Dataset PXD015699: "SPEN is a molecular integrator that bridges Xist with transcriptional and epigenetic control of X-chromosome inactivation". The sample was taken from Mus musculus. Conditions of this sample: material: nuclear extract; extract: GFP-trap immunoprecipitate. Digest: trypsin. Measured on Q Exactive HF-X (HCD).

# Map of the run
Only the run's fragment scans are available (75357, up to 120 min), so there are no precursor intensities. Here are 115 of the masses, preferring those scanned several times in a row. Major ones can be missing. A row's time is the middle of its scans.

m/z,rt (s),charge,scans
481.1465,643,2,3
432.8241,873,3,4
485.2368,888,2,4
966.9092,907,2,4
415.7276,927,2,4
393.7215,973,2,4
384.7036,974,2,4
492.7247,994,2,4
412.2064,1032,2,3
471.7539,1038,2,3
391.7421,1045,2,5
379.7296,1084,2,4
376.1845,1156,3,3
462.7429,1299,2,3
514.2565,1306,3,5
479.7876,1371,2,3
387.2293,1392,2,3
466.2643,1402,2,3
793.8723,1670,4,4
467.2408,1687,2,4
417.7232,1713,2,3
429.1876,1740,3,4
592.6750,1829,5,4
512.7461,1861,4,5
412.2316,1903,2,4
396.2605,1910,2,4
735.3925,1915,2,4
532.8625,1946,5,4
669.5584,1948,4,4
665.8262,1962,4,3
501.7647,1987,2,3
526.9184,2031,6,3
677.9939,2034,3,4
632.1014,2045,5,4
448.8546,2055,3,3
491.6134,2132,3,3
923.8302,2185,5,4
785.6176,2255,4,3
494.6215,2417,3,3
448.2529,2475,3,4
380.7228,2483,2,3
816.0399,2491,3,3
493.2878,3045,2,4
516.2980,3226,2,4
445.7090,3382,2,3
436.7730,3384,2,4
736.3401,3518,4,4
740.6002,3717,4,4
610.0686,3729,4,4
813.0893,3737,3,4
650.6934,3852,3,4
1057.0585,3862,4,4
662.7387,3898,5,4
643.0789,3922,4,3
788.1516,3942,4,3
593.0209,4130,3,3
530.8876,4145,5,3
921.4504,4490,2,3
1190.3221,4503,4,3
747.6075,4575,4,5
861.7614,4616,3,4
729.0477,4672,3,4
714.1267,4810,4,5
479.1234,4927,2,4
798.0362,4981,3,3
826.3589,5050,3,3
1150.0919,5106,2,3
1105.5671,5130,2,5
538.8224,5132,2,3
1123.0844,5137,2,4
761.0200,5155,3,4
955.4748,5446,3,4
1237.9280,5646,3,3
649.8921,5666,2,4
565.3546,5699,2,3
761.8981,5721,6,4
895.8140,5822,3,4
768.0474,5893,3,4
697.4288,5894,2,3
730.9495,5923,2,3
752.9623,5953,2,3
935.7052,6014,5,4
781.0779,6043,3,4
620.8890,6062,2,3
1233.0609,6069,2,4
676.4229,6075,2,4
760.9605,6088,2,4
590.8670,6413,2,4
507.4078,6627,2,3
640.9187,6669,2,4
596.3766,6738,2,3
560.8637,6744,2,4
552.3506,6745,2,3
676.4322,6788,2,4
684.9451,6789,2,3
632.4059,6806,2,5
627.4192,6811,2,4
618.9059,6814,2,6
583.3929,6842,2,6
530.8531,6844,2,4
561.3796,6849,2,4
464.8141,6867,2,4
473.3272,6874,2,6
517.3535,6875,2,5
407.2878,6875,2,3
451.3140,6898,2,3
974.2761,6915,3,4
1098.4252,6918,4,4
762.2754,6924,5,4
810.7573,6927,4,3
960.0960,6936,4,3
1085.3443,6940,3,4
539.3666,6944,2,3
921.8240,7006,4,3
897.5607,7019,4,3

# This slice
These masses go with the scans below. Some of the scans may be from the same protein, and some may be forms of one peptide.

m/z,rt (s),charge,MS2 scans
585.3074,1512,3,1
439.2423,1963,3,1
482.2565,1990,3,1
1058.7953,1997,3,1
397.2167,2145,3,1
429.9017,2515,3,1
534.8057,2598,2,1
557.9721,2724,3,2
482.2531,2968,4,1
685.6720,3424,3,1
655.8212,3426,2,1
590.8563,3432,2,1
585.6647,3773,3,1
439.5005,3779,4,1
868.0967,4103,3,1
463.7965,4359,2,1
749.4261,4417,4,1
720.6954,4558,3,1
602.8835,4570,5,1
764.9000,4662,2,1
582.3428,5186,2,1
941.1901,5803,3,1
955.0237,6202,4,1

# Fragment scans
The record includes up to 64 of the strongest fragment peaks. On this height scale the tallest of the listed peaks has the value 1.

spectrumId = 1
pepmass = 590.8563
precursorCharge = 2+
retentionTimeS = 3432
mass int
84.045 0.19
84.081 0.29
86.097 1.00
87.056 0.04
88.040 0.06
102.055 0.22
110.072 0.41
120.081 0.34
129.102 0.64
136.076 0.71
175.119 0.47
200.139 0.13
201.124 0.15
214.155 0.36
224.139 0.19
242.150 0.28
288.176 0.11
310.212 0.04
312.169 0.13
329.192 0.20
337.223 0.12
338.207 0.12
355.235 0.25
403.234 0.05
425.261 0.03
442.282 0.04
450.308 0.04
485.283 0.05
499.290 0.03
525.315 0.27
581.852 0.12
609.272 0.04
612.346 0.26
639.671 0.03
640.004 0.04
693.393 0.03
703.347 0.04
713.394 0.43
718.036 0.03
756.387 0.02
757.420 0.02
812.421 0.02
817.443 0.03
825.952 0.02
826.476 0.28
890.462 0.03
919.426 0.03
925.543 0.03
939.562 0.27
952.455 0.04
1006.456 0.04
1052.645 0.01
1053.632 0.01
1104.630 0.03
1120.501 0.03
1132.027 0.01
Rank 1: QLLLTSPVPGR
Reliability: 99%
Not ruled out: n/a
Protein: S1 RNA-binding domain-containing protein 1 (Srbd1, Q497V5)
Peak identities: 175.119 -> y1; 329.192 -> y3; 525.315 -> y5; 612.346 -> y6; 713.394 -> y7; 826.476 -> y8; 939.562 -> y9; 1052.645 -> y10; 242.150 -> b2; 355.235 -> b3; 312.169 -> y3-NH3; 224.139 -> b2-H2O; 337.223 -> b3-H2O; 338.207 -> b3-NH3; 450.308 -> b4-H2O; 214.155 -> a2; 581.852 -> precursor-H2O^2+; 84.045 -> immonium Q-NH3; 86.097 -> immonium L/I

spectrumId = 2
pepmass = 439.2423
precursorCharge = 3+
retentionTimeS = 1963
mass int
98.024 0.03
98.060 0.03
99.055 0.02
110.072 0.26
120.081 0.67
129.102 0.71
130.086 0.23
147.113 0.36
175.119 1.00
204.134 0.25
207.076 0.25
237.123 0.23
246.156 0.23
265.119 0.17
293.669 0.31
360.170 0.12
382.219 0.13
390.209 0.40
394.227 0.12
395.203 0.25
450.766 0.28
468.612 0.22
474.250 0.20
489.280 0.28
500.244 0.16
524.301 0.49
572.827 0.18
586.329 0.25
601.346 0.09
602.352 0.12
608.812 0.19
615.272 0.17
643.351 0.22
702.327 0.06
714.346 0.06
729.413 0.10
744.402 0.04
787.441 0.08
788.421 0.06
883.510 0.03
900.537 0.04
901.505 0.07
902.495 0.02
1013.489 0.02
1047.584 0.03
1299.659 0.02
Rank 1: NGPFINREQLK
Reliability: 99%
Not ruled out: n/a
Protein: S1 RNA-binding domain-containing protein 1 (Srbd1, Q497V5)
Peak identities: 147.113 -> y1; 787.441 -> y6; 394.227 -> y6^2+; 450.766 -> y7^2+; 524.301 -> y8^2+; 572.827 -> y9^2+; 382.219 -> y9^3+; 129.102 -> y1-H2O; 130.086 -> y1-NH3; 120.081 -> immonium F

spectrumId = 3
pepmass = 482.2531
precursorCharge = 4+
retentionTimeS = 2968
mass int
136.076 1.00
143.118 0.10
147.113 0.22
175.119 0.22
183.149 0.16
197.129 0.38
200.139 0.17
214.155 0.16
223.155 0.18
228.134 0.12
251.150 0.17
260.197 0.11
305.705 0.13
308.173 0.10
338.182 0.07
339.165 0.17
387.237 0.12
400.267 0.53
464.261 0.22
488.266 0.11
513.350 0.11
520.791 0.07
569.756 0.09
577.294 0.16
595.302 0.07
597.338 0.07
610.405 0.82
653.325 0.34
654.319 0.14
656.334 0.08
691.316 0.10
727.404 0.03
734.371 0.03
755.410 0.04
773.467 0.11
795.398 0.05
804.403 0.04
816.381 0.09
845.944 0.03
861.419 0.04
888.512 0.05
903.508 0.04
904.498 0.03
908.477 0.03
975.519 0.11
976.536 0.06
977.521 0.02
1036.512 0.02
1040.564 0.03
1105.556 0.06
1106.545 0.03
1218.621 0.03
Rank 1: HIGVGMYQHDVSQTLLK
Reliability: 99%
Not ruled out: n/a
Protein: S1 RNA-binding domain-containing protein 1 (Srbd1, Q497V5)
Peak identities: 147.113 -> y1; 260.197 -> y2; 903.508 -> y8; 1040.564 -> y9; 520.791 -> y9^2+; 251.150 -> b2; 308.173 -> b3; 464.261 -> b5; 595.302 -> b6; 569.756 -> b10^2+; 577.294 -> b6-H2O; 223.155 -> a2; 136.076 -> immonium Y
Probably mixed in: QINLSDYPIPRK (3+, m/z 481.94): 400.267 -> y3; 513.350 -> y4; 610.405 -> y5; 773.467 -> y6; 975.519 -> y8

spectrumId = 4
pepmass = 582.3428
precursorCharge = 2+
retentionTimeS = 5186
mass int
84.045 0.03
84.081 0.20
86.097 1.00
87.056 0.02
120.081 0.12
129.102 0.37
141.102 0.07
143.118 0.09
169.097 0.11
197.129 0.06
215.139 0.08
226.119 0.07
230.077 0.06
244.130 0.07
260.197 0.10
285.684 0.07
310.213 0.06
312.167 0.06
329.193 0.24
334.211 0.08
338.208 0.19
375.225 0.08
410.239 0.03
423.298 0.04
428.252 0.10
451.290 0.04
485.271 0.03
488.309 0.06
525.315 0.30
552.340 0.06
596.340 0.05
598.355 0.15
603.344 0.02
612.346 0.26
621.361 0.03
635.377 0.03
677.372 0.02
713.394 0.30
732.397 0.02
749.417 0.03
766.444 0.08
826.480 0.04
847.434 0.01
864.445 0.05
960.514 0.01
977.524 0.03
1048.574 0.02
Against scan 1, this peptide measures about 17.03 Da lighter. Shared peaks include that scan's y3, y5, y6, y7 and y8. Shifted by that mass: scan 1's b3 to 338.208.
Rank 1: [Gln->pyro-Glu]-QLLLTSPVPGR
Reliability: 99%
Not ruled out: n/a
Protein: S1 RNA-binding domain-containing protein 1 (Srbd1, Q497V5)
Peak identities: 329.193 -> y3; 525.315 -> y5; 612.346 -> y6; 713.394 -> y7; 826.480 -> y8; 338.208 -> b3; 451.290 -> b4; 552.340 -> b5; 312.167 -> y3-NH3; 621.361 -> b6-H2O; 84.045 -> a1; 197.129 -> a2; 310.213 -> a3; 423.298 -> a4; 215.139 -> LT internal; 86.097 -> immonium L/I
Probably mixed in: GLKEGIPALDNFLDKL (3+, m/z 581.66): 260.197 -> y2; 375.225 -> y3; 428.252 -> b4; 485.271 -> b5; 488.309 -> y4; 598.355 -> b6; 635.377 -> y5; 749.417 -> y6; 766.444 -> b8; 864.445 -> y7; 977.524 -> y8; 1048.574 -> y9

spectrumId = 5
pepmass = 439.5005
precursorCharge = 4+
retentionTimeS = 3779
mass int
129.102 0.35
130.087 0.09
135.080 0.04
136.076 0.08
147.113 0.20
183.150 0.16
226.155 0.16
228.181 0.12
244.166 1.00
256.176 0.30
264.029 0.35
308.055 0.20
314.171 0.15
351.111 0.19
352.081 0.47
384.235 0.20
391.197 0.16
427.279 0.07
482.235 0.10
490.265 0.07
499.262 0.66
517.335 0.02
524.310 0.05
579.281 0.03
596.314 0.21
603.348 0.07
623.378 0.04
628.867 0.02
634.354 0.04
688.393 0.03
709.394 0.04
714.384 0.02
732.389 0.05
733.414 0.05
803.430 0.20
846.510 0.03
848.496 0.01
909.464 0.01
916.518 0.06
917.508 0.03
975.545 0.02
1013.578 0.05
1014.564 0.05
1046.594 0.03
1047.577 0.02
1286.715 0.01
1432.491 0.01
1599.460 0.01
Rank 1: RVQDPLAELVKFDPK
Reliability: 99%
Not ruled out: n/a
Protein: S1 RNA-binding domain-containing protein 1 (Srbd1, Q497V5)
Peak identities: 147.113 -> y1; 244.166 -> y2; 634.354 -> y5; 733.414 -> y6; 846.510 -> y7; 975.545 -> y8; 1046.594 -> y9; 628.867 -> y11^2+; 256.176 -> b2; 384.235 -> b3; 499.262 -> b4; 596.314 -> b5; 709.394 -> b6; 909.464 -> b8; 129.102 -> y1-H2O; 130.087 -> y1-NH3; 226.155 -> y2-H2O; 482.235 -> b4-NH3; 579.281 -> b5-NH3; 228.181 -> a2; 314.171 -> LAE internal; 391.197 -> KFD internal; 490.265 -> VKFD internal; 524.310 -> PLAEL internal; 623.378 -> PLAELV internal

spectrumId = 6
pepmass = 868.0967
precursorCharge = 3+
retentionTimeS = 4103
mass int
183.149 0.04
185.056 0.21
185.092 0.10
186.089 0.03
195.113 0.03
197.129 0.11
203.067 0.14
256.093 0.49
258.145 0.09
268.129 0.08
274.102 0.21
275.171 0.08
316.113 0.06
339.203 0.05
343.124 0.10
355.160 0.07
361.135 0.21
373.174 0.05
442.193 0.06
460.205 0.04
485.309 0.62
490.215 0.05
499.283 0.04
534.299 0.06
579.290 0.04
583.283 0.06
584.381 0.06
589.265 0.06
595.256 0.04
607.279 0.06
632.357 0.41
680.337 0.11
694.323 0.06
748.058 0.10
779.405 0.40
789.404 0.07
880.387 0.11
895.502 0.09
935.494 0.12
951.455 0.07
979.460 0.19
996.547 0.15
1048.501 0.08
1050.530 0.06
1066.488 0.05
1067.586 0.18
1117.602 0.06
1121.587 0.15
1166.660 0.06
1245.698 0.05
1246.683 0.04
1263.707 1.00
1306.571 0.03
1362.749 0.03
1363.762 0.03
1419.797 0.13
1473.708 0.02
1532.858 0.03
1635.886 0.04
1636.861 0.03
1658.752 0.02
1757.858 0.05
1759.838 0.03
Rank 1: DSASPSTSSFCLGVPVATSSHVPIQK
Reliability: 99%
Not ruled out: n/a
Protein: Cullin-4B (Cul4b, A2A432)
Peak identities: 275.171 -> y2; 485.309 -> y4; 584.381 -> y5; 895.502 -> y8; 996.547 -> y9; 1067.586 -> y10; 534.299 -> y10^2+; 1166.660 -> y11; 1263.707 -> y12; 632.357 -> y12^2+; 1419.797 -> y14; 1635.886 -> y16; 935.494 -> y18^2+; 1121.587 -> y22^2+; 203.067 -> b2; 274.102 -> b3; 361.135 -> b4; 258.145 -> y2-NH3; 1245.698 -> y12-H2O; 1246.683 -> y12-NH3; 185.056 -> b2-H2O; 256.093 -> b3-H2O; 343.124 -> b4-H2O; 185.092 -> SP internal; 197.129 -> VP internal; 339.203 -> PIQ internal; 373.174 -> SPST internal; 460.205 -> PSTSS internal

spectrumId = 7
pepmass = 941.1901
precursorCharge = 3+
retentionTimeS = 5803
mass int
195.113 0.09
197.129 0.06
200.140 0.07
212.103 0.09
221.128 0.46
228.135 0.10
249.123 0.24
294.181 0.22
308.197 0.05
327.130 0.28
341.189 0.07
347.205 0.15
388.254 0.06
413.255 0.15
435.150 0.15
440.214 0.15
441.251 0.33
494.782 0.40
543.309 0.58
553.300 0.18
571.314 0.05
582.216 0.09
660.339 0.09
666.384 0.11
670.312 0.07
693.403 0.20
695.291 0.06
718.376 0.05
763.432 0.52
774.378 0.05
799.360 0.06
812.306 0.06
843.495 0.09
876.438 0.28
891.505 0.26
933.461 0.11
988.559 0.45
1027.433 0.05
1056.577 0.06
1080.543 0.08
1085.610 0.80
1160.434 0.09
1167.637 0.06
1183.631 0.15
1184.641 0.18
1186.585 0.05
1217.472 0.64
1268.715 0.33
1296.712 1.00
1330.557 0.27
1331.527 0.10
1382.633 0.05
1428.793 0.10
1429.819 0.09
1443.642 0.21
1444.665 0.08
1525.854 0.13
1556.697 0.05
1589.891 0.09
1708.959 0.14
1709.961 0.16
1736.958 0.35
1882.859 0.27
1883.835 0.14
Rank 1: [Gln->pyro-Glu]-QGPPRPPYPPLLPPVFPPPTPPPQVR
Reliability: 90%
Not ruled out: n/a
Protein: Cullin-4B (Cul4b, A2A432)
Peak identities: 693.403 -> y6; 347.205 -> y6^2+; 891.505 -> y8; 988.559 -> y9; 494.782 -> y9^2+; 1085.610 -> y10; 543.309 -> y10^2+; 666.384 -> y12^2+; 1428.793 -> y13; 1525.854 -> y14; 763.432 -> y14^2+; 876.438 -> b8; 1183.631 -> b11; 1296.712 -> b12; 1589.891 -> b15; 1736.958 -> b16; 1056.577 -> b20-NH3^2+; 1268.715 -> a12; 1708.959 -> a16; 195.113 -> PP internal; 197.129 -> PV internal; 200.140 -> QV-CO internal; 228.135 -> QV internal; 294.181 -> PPV internal; 308.197 -> PPL internal; 441.251 -> PPVF internal; 1184.641 -> b11 iso1; 1709.961 -> a16 iso1

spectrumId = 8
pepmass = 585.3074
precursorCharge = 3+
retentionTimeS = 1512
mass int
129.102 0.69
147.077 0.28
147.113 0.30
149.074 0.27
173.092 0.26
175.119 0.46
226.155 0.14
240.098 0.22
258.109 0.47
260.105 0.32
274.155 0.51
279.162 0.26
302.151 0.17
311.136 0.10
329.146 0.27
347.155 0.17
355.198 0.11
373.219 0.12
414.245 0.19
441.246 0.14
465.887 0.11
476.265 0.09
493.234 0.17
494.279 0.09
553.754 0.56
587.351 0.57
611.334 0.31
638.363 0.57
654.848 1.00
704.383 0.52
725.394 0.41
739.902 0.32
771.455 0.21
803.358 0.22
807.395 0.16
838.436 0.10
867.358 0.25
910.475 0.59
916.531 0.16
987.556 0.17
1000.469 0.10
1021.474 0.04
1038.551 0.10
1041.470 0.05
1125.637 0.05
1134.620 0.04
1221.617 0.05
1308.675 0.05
Rank 1: SSTAVSSFANSKPGSAKK
Reliability: 99%
Not ruled out: n/a
Protein: Cullin-4B (Cul4b, A2A432)
Peak identities: 147.113 -> y1; 587.351 -> y6; 987.556 -> y10; 494.279 -> y10^2+; 1134.620 -> y11; 611.334 -> y12^2+; 1308.675 -> y13; 654.848 -> y13^2+; 704.383 -> y14^2+; 739.902 -> y15^2+; 347.155 -> b4; 129.102 -> y1-H2O; 258.109 -> b3-H2O; 329.146 -> b4-H2O; 147.077 -> a2; 441.246 -> PGSAK internal

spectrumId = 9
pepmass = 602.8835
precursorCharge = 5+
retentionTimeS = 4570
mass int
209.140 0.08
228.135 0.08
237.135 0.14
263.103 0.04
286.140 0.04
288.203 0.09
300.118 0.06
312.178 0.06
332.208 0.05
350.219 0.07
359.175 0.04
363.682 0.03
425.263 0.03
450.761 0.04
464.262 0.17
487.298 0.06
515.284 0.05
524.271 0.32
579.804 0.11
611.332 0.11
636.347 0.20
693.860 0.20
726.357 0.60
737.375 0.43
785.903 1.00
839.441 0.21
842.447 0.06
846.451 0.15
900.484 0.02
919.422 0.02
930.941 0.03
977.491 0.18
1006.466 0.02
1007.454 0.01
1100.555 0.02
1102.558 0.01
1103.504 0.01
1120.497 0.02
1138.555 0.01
Rank 1: not identified
A peptide near this m/z would explain some peaks: HVINFDLPSDIEEYVHRIGR (4+, m/z 603.06): 237.135 -> b2; 350.219 -> b3; 464.262 -> b4; 611.332 -> b5; 726.357 -> b6; 839.441 -> b7; 1138.555 -> b10

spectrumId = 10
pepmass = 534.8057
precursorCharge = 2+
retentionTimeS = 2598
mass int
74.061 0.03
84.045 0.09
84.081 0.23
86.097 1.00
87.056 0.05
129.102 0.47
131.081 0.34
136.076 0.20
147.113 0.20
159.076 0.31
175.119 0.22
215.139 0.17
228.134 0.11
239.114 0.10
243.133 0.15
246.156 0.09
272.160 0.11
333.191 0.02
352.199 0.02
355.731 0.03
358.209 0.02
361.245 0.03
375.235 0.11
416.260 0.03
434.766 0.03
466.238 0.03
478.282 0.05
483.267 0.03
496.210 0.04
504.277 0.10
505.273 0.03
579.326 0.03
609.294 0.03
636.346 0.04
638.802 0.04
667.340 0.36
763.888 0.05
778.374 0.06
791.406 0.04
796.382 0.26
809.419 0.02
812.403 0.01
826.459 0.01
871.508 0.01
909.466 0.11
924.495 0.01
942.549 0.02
Rank 1: [Acetyl]-ASSAHLVTIK
Reliability: 95%
Not ruled out: n/a
Protein: Proliferation marker protein Ki-67 (Mki67, E9PVX6)
Peak identities: 147.113 -> y1; 361.245 -> y3; 355.731 -> y6^2+; 434.766 -> y8^2+; 478.282 -> y9^2+; 496.210 -> b5; 609.294 -> b6; 809.419 -> b8; 129.102 -> y1-H2O; 791.406 -> b8-H2O; 74.061 -> immonium T; 84.081 -> immonium K-NH3; 86.097 -> immonium L/I

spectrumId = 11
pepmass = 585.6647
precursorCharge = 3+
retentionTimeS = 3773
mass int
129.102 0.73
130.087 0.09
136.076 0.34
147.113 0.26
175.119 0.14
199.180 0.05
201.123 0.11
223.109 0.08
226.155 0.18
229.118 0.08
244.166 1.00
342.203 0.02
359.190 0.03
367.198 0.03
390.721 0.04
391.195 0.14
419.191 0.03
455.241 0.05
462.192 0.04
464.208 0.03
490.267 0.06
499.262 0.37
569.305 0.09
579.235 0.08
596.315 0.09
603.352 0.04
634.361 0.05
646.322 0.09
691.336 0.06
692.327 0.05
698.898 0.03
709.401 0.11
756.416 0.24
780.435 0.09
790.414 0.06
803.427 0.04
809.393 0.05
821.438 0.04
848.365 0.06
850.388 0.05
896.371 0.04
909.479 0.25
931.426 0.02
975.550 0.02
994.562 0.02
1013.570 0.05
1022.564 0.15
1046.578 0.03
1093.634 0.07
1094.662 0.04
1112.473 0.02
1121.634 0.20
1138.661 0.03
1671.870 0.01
The same neutral mass as scan 5, at another charge and at about the same time. Recurring here: scan 5's b5, b6, b8, y1, y2, y5, y8 and y9.
Rank 1: RVQDPLAELVKFDPK
Reliability: 99%
Not ruled out: n/a
Protein: S1 RNA-binding domain-containing protein 1 (Srbd1, Q497V5)
Peak identities: 147.113 -> y1; 244.166 -> y2; 359.190 -> y3; 634.361 -> y5; 975.550 -> y8; 1046.578 -> y9; 499.262 -> b4; 596.315 -> b5; 709.401 -> b6; 780.435 -> b7; 390.721 -> b7^2+; 909.479 -> b8; 455.241 -> b8^2+; 1022.564 -> b9; 1121.634 -> b10; 698.898 -> b12^2+; 756.416 -> b13^2+; 129.102 -> y1-H2O; 130.087 -> y1-NH3; 226.155 -> y2-H2O; 994.562 -> a9; 1093.634 -> a10; 342.203 -> ELV internal; 391.195 -> KFD internal; 490.267 -> VKFD internal

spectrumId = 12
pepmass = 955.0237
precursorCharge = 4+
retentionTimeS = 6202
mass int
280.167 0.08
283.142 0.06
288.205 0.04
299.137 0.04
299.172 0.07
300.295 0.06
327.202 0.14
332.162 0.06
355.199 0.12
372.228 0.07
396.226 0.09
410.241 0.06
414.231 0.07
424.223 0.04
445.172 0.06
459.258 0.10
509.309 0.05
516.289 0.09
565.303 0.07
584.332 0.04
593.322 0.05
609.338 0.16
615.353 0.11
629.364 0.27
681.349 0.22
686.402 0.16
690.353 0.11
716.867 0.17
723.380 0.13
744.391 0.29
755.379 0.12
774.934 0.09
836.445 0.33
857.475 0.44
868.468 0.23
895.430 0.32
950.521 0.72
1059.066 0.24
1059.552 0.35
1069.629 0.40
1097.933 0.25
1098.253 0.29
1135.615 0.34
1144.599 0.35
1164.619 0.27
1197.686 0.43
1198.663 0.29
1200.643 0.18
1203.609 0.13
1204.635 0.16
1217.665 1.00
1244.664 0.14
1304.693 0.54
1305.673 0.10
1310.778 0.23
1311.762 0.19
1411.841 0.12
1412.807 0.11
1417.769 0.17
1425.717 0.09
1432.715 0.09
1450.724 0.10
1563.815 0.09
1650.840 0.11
Rank 1: INVSLGKEGIEETAERLQTTVHTLQVIIDGLSQPK
Reliability: 90%
Not ruled out: n/a
Protein: S1 RNA-binding domain-containing protein 1 (Srbd1, Q497V5)
Peak identities: 372.228 -> y3; 459.258 -> y4; 629.364 -> y6; 744.391 -> y7; 857.475 -> y8; 1069.629 -> y10; 1197.686 -> y11; 1310.778 -> y12; 1411.841 -> y13; 774.934 -> y14^2+; 327.202 -> b3; 414.231 -> b4; 584.332 -> b6; 836.445 -> b23^3+; 355.199 -> y3-NH3; 396.226 -> b4-H2O; 509.309 -> b5-H2O; 950.521 -> precursor-H2O^4+

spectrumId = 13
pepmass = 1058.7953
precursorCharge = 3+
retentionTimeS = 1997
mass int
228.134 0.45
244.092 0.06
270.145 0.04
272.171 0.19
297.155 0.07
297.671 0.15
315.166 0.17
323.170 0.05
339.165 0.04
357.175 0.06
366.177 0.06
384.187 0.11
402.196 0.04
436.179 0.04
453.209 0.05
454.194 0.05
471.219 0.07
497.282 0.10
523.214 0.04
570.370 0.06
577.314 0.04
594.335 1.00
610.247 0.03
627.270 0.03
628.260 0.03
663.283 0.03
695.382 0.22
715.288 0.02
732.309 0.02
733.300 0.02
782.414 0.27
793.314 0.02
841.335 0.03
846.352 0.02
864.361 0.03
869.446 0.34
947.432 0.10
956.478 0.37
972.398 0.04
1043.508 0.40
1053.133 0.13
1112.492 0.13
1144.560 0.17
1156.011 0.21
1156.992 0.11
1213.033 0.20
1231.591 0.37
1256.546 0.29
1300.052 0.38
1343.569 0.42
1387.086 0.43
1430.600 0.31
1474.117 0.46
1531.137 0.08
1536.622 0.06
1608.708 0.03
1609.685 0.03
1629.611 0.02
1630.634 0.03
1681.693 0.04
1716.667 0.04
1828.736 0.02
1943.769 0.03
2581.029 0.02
Rank 1: LNSSSSSSNSSNEREDFDSTSSSSTPPQPR
Reliability: 99%
Not ruled out: n/a
Protein: Cullin-4B (Cul4b, A2A432)
Peak identities: 272.171 -> y2; 497.282 -> y4; 594.335 -> y5; 297.671 -> y5^2+; 695.382 -> y6; 782.414 -> y7; 869.446 -> y8; 956.478 -> y9; 1043.508 -> y10; 1144.560 -> y11; 1231.591 -> y12; 1608.708 -> y15; 947.432 -> y17^2+; 1112.492 -> y20^2+; 1156.011 -> y21^2+; 1213.033 -> y22^2+; 1256.546 -> y23^2+; 1300.052 -> y24^2+; 1343.569 -> y25^2+; 1387.086 -> y26^2+; 1430.600 -> y27^2+; 1474.117 -> y28^2+; 1531.137 -> y29^2+; 228.134 -> b2; 315.166 -> b3; 402.196 -> b4; 663.283 -> b7; 864.361 -> b9; 1681.693 -> b16; 841.335 -> b16^2+; 1828.736 -> b17; 1943.769 -> b18; 972.398 -> b18^2+; 2581.029 -> b25; 577.314 -> y5-NH3; 297.155 -> b3-H2O; 384.187 -> b4-H2O; 471.219 -> b5-H2O; 732.309 -> b8-H2O; 733.300 -> b8-NH3; 846.352 -> b9-H2O; 1053.133 -> precursor-NH3^3+; 244.092 -> NE internal; 323.170 -> PPQ internal

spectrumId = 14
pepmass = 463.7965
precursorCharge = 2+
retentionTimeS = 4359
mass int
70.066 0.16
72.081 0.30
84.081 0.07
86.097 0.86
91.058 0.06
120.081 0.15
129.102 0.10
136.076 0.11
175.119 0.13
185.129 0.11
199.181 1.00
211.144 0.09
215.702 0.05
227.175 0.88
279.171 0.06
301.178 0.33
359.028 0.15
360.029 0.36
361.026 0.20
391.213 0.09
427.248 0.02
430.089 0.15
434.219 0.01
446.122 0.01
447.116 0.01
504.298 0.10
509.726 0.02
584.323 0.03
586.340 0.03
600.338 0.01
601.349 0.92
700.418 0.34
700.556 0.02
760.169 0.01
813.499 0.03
Rank 1: LIVPLLCR
Reliability: 99%
Not ruled out: n/a
Protein: S1 RNA-binding domain-containing protein 1 (Srbd1, Q497V5)
Peak identities: 175.119 -> y1; 391.213 -> y3; 504.298 -> y4; 601.349 -> y5; 301.178 -> y5^2+; 700.418 -> y6; 813.499 -> y7; 227.175 -> b2; 584.323 -> y5-NH3; 199.181 -> a2; 211.144 -> PL internal; 70.066 -> immonium P; 72.081 -> immonium V; 86.097 -> immonium L/I

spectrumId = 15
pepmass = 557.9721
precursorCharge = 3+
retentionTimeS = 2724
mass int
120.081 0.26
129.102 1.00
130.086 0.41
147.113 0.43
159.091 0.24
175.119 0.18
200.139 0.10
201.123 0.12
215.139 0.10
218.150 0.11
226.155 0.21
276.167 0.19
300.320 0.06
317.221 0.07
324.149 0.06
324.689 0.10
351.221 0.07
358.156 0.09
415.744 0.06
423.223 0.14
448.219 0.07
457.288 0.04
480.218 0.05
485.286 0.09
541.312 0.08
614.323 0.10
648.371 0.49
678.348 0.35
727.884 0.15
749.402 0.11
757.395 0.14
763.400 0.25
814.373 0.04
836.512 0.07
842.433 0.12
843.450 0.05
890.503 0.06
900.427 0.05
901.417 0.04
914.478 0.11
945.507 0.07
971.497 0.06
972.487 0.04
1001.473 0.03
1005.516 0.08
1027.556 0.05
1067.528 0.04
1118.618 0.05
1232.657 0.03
Rank 1: EVRQTLDELRDVAK
Reliability: 99%
Not ruled out: n/a
Protein: S1 RNA-binding domain-containing protein 1 (Srbd1, Q497V5)
Peak identities: 147.113 -> y1; 218.150 -> y2; 317.221 -> y3; 351.221 -> y6^2+; 415.744 -> y7^2+; 945.507 -> y8; 614.323 -> b5; 842.433 -> b7; 971.497 -> b8; 678.348 -> b11^2+; 727.884 -> b12^2+; 763.400 -> b13^2+; 129.102 -> y1-H2O; 130.086 -> y1-NH3; 200.139 -> y2-H2O; 1067.528 -> b9-NH3; 201.123 -> a2; 485.286 -> VRQT internal

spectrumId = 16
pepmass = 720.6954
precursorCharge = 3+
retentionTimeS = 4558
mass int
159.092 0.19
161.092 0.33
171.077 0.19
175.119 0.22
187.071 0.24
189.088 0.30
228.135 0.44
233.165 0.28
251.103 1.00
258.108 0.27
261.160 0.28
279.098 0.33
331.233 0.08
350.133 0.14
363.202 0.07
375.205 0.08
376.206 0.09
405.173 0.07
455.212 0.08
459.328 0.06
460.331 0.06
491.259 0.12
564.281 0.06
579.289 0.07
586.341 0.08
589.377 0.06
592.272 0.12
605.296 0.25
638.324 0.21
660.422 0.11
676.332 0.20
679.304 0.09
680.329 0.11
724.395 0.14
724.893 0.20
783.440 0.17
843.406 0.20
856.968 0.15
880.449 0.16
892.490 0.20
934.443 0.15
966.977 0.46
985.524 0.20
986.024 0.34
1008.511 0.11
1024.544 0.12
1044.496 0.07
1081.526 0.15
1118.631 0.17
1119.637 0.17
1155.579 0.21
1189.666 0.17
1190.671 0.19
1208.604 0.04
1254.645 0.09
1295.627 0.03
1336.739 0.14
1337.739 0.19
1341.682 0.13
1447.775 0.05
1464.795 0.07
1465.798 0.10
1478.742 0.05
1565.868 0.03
Rank 1: VQPLEDHSVFQELFQTSR
Reliability: 99%
Not ruled out: n/a
Protein: Proliferation marker protein Ki-67 (Mki67, E9PVX6)
Peak identities: 175.119 -> y1; 363.202 -> y3; 491.259 -> y4; 638.324 -> y5; 376.206 -> y6^2+; 880.449 -> y7; 1008.511 -> y8; 1155.579 -> y9; 1254.645 -> y10; 1341.682 -> y11; 1478.742 -> y12; 966.977 -> y16^2+; 228.135 -> b2; 375.205 -> VFQ internal; 455.212 -> PLED internal; 592.272 -> PLEDH internal; 679.304 -> PLEDHS internal

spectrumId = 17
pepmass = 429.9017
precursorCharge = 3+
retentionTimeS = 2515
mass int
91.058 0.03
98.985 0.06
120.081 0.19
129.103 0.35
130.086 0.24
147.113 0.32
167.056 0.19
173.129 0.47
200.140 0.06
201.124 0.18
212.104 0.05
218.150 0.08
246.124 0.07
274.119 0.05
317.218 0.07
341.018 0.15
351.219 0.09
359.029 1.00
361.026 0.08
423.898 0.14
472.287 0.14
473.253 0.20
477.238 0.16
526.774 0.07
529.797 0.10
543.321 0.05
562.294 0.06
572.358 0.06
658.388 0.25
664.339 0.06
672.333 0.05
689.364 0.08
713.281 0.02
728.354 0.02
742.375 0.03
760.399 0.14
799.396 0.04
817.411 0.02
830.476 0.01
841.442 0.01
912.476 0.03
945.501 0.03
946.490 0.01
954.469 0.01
Relative to scan 15, this peptide measures about 384.21 Da lighter. Shared peaks include scan 15's y1, y2, y3, y6^2+ and y8.
Rank 1: QTLDELRDVAK
Reliability: 99%
Not ruled out: n/a
Protein: S1 RNA-binding domain-containing protein 1 (Srbd1, Q497V5)
Peak identities: 147.113 -> y1; 218.150 -> y2; 317.218 -> y3; 351.219 -> y6^2+; 830.476 -> y7; 945.501 -> y8; 473.253 -> y8^2+; 529.797 -> y9^2+; 129.103 -> y1-H2O; 130.086 -> y1-NH3; 200.140 -> y2-H2O; 201.124 -> y2-NH3; 212.104 -> b2-H2O; 477.238 -> b8-H2O^2+; 526.774 -> b9-H2O^2+; 562.294 -> b10-H2O^2+; 423.898 -> precursor-H2O^3+

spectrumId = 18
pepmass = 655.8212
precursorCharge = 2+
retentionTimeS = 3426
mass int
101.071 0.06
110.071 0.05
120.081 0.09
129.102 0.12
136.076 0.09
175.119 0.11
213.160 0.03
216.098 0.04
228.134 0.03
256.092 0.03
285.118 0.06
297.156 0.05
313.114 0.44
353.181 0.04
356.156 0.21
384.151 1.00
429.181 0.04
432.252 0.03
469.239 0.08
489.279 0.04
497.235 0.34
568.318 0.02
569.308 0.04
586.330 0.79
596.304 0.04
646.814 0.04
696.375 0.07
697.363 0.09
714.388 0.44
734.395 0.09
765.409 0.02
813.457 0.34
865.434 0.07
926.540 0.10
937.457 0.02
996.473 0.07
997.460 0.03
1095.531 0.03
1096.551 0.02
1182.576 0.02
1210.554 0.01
Rank 1: QSVMMFGQNLR
Reliability: 90%
Not ruled out: n/a
Protein: S1 RNA-binding domain-containing protein 1 (Srbd1, Q497V5)
Peak identities: 175.119 -> y1; 734.395 -> y6; 865.434 -> y7; 996.473 -> y8; 1182.576 -> y10; 216.098 -> b2; 297.156 -> b3-H2O; 429.181 -> b4-NH3; 101.071 -> a1; 646.814 -> precursor-H2O^2+; 120.081 -> immonium F

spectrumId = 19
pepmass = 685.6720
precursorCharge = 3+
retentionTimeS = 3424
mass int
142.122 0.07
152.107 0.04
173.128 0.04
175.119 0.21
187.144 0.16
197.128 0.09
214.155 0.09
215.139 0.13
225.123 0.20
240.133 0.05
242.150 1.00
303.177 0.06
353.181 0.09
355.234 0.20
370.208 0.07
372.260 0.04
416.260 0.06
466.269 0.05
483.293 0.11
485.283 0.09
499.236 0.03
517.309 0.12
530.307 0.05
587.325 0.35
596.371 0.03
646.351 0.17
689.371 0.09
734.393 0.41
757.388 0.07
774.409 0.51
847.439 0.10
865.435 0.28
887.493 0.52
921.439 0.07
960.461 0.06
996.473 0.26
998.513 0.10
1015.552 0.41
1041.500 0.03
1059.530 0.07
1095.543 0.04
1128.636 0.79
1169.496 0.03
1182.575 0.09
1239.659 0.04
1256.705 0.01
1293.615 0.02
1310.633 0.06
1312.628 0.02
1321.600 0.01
Compared with scan 18, the neutral mass is about 744.37 Da heavier. The peaks in common include that scan's y1, y6, y7, y8 and y10. Moved by the same mass: that scan's b2 to 960.461 (b9 here).
Rank 1: LTSDAEKQSVMMFGQNLR
Reliability: 99%
Not ruled out: n/a
Protein: S1 RNA-binding domain-containing protein 1 (Srbd1, Q497V5)
Peak identities: 175.119 -> y1; 530.307 -> y4; 587.325 -> y5; 734.393 -> y6; 865.435 -> y7; 996.473 -> y8; 1095.543 -> y9; 1182.575 -> y10; 1310.633 -> y11; 215.139 -> b2; 960.461 -> b9; 1059.530 -> b10; 1321.600 -> b12; 1293.615 -> y11-NH3; 197.128 -> b2-H2O; 187.144 -> a2
Probably mixed in: IQLQIQETLQR (2+, m/z 685.39): 242.150 -> b2; 303.177 -> y2; 355.234 -> b3; 416.260 -> y3; 483.293 -> b4; 517.309 -> y4; 646.351 -> y5; 774.409 -> y6; 887.493 -> y7; 1015.552 -> y8; 1128.636 -> y9

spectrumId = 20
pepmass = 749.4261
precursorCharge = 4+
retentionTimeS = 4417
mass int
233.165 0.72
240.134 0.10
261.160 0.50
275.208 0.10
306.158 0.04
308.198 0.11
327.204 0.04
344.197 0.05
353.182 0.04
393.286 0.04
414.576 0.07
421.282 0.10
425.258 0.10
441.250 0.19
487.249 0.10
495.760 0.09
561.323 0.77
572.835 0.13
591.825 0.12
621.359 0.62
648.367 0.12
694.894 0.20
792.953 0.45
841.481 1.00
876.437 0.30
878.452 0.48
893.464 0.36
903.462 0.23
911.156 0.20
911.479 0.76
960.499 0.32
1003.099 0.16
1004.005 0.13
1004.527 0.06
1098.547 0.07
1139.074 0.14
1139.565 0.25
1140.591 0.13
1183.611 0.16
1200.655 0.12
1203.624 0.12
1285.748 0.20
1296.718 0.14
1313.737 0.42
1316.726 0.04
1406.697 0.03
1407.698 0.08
Rank 1: QGPPRPPYPPLLPPVFPPPTPPPQVRR
Reliability: 90%
Not ruled out: n/a
Protein: Cullin-4B (Cul4b, A2A432)
Peak identities: 425.258 -> y7^2+; 572.835 -> y10^2+; 621.359 -> y11^2+; 414.576 -> y11^3+; 694.894 -> y12^2+; 792.953 -> y14^2+; 841.481 -> y15^2+; 561.323 -> y15^3+; 1003.099 -> y18^2+; 893.464 -> b8; 495.760 -> b9^2+; 1200.655 -> b11; 1313.737 -> b12; 876.437 -> b8-NH3; 487.249 -> b9-NH3^2+; 591.825 -> b11-H2O^2+; 1296.718 -> b12-NH3; 648.367 -> b12-H2O^2+; 1285.748 -> a12; 308.198 -> PPL internal; 344.197 -> PVF internal; 421.282 -> PPLL internal; 441.250 -> PPVF internal

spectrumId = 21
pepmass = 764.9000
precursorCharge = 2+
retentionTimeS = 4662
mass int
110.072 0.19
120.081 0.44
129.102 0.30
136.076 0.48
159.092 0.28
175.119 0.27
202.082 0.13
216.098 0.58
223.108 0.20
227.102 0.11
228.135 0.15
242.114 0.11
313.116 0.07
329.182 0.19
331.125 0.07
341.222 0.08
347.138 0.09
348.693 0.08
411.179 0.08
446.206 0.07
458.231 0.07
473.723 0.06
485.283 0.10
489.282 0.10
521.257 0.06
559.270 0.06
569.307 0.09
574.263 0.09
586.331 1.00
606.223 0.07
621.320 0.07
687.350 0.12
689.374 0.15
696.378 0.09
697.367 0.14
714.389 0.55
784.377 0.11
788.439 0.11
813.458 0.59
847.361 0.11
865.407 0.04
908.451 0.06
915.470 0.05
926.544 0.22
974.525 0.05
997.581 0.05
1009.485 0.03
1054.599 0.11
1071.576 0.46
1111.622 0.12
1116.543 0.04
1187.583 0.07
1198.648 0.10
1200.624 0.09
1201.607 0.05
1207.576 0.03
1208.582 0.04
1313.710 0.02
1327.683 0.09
Rank 1: TNIEPWVCANIIR
Reliability: 99%
Not ruled out: n/a
Protein: S1 RNA-binding domain-containing protein 1 (Srbd1, Q497V5)
Peak identities: 175.119 -> y1; 689.374 -> y6; 788.439 -> y7; 974.525 -> y8; 1071.576 -> y9; 1200.624 -> y10; 1313.710 -> y11; 714.389 -> y12^2+; 216.098 -> b2; 329.182 -> b3; 458.231 -> b4; 159.092 -> immonium W

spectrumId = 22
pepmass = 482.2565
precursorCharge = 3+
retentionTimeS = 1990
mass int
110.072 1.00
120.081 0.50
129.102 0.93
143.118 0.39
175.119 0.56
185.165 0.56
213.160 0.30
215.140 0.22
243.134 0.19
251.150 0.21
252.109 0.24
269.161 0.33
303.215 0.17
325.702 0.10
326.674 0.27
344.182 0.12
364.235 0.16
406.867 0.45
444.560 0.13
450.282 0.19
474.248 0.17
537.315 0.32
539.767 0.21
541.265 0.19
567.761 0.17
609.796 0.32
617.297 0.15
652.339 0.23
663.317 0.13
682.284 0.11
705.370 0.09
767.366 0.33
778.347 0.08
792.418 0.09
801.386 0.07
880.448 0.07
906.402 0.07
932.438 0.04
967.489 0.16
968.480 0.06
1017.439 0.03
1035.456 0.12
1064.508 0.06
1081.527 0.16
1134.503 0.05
Rank 1: ILHNSLDDSFKR
Reliability: 99%
Not ruled out: n/a
Protein: S1 RNA-binding domain-containing protein 1 (Srbd1, Q497V5)
Peak identities: 175.119 -> y1; 303.215 -> y2; 450.282 -> y3; 537.315 -> y4; 269.161 -> y4^2+; 652.339 -> y5; 326.674 -> y5^2+; 767.366 -> y6; 880.448 -> y7; 967.489 -> y8; 1081.527 -> y9; 541.265 -> y9^2+; 609.796 -> y10^2+; 406.867 -> y10^3+; 444.560 -> y11^3+; 364.235 -> b3; 1064.508 -> y9-NH3; 251.150 -> LH internal; 252.109 -> HN internal; 110.072 -> immonium H; 120.081 -> immonium F

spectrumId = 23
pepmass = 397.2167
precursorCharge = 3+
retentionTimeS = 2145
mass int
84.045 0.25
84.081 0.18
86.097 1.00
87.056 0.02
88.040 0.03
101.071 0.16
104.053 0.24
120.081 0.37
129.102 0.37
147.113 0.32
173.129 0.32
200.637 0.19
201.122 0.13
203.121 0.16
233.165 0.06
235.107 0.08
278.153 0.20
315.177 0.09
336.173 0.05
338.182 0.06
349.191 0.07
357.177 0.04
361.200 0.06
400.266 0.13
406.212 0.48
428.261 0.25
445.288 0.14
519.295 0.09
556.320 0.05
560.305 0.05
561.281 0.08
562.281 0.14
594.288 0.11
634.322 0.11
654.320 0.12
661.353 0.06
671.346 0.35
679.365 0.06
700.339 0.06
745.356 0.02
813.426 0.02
Rank 1: TRGLQDLGAMK
Reliability: 99%
Not ruled out: n/a
Protein: Cullin-4B (Cul4b, A2A432)
Peak identities: 147.113 -> y1; 278.153 -> y2; 349.191 -> y3; 406.212 -> y4; 519.295 -> y5; 634.322 -> y6; 315.177 -> b3; 428.261 -> b4; 556.320 -> b5; 671.346 -> b6; 129.102 -> y1-H2O; 745.356 -> y7-NH3; 654.320 -> b6-NH3; 400.266 -> a4; 357.177 -> LQD internal; 84.045 -> immonium Q-NH3; 84.081 -> immonium K-NH3; 86.097 -> immonium L/I; 88.040 -> immonium D; 101.071 -> immonium Q; 104.053 -> immonium M

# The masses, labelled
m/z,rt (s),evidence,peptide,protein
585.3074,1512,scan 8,SSTAVSSFANSKPGSAKK,Cul4b
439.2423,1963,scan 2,NGPFINREQLK,Srbd1
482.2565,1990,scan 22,ILHNSLDDSFKR,Srbd1
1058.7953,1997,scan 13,LNSSSSSSNSSNEREDFDSTSSSSTPPQPR,Cul4b
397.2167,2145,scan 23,TRGLQDLGAMK,Cul4b
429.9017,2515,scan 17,QTLDELRDVAK,Srbd1
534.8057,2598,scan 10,[Acetyl]-ASSAHLVTIK,Mki67
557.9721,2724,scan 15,EVRQTLDELRDVAK,Srbd1
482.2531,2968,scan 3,HIGVGMYQHDVSQTLLK,Srbd1
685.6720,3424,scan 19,LTSDAEKQSVMMFGQNLR,Srbd1
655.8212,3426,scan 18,QSVMMFGQNLR,Srbd1
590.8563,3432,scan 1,QLLLTSPVPGR,Srbd1
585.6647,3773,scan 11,RVQDPLAELVKFDPK,Srbd1
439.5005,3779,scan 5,RVQDPLAELVKFDPK,Srbd1
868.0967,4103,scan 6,DSASPSTSSFCLGVPVATSSHVPIQK,Cul4b
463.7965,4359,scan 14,LIVPLLCR,Srbd1
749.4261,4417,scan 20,QGPPRPPYPPLLPPVFPPPTPPPQVRR,Cul4b
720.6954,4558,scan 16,VQPLEDHSVFQELFQTSR,Mki67
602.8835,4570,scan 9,unknown,-
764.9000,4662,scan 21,TNIEPWVCANIIR,Srbd1
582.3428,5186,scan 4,[Gln->pyro-Glu]-QLLLTSPVPGR,Srbd1
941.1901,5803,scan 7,[Gln->pyro-Glu]-QGPPRPPYPPLLPPVFPPPTPPPQVR,Cul4b
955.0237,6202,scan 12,INVSLGKEGIEETAERLQTTVHTLQVIIDGLSQPK,Srbd1

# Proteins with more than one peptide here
- Scans 1, 2, 3, 4, 5, 11, 12, 14, 15, 17, 18, 19, 21 and 22: 12 peptides of S1 RNA-binding domain-containing protein 1 (Srbd1, Q497V5). These scans cover residues 217-229, 258-271, 479-498, 504-532, 656-687, 734-744 and 846-880 of its 982 residues.
- Scans 6, 7, 8, 13, 20 and 23: 6 peptides of Cullin-4B (Cul4b, A2A432). These scans cover residues 34-71, 116-171 and 236-253 of its 970 residues.
- Scans 10 and 16: 2 peptides of Proliferation marker protein Ki-67 (Mki67, E9PVX6). These scans cover residues 2-11 and 1669-1686 of its 3177 residues.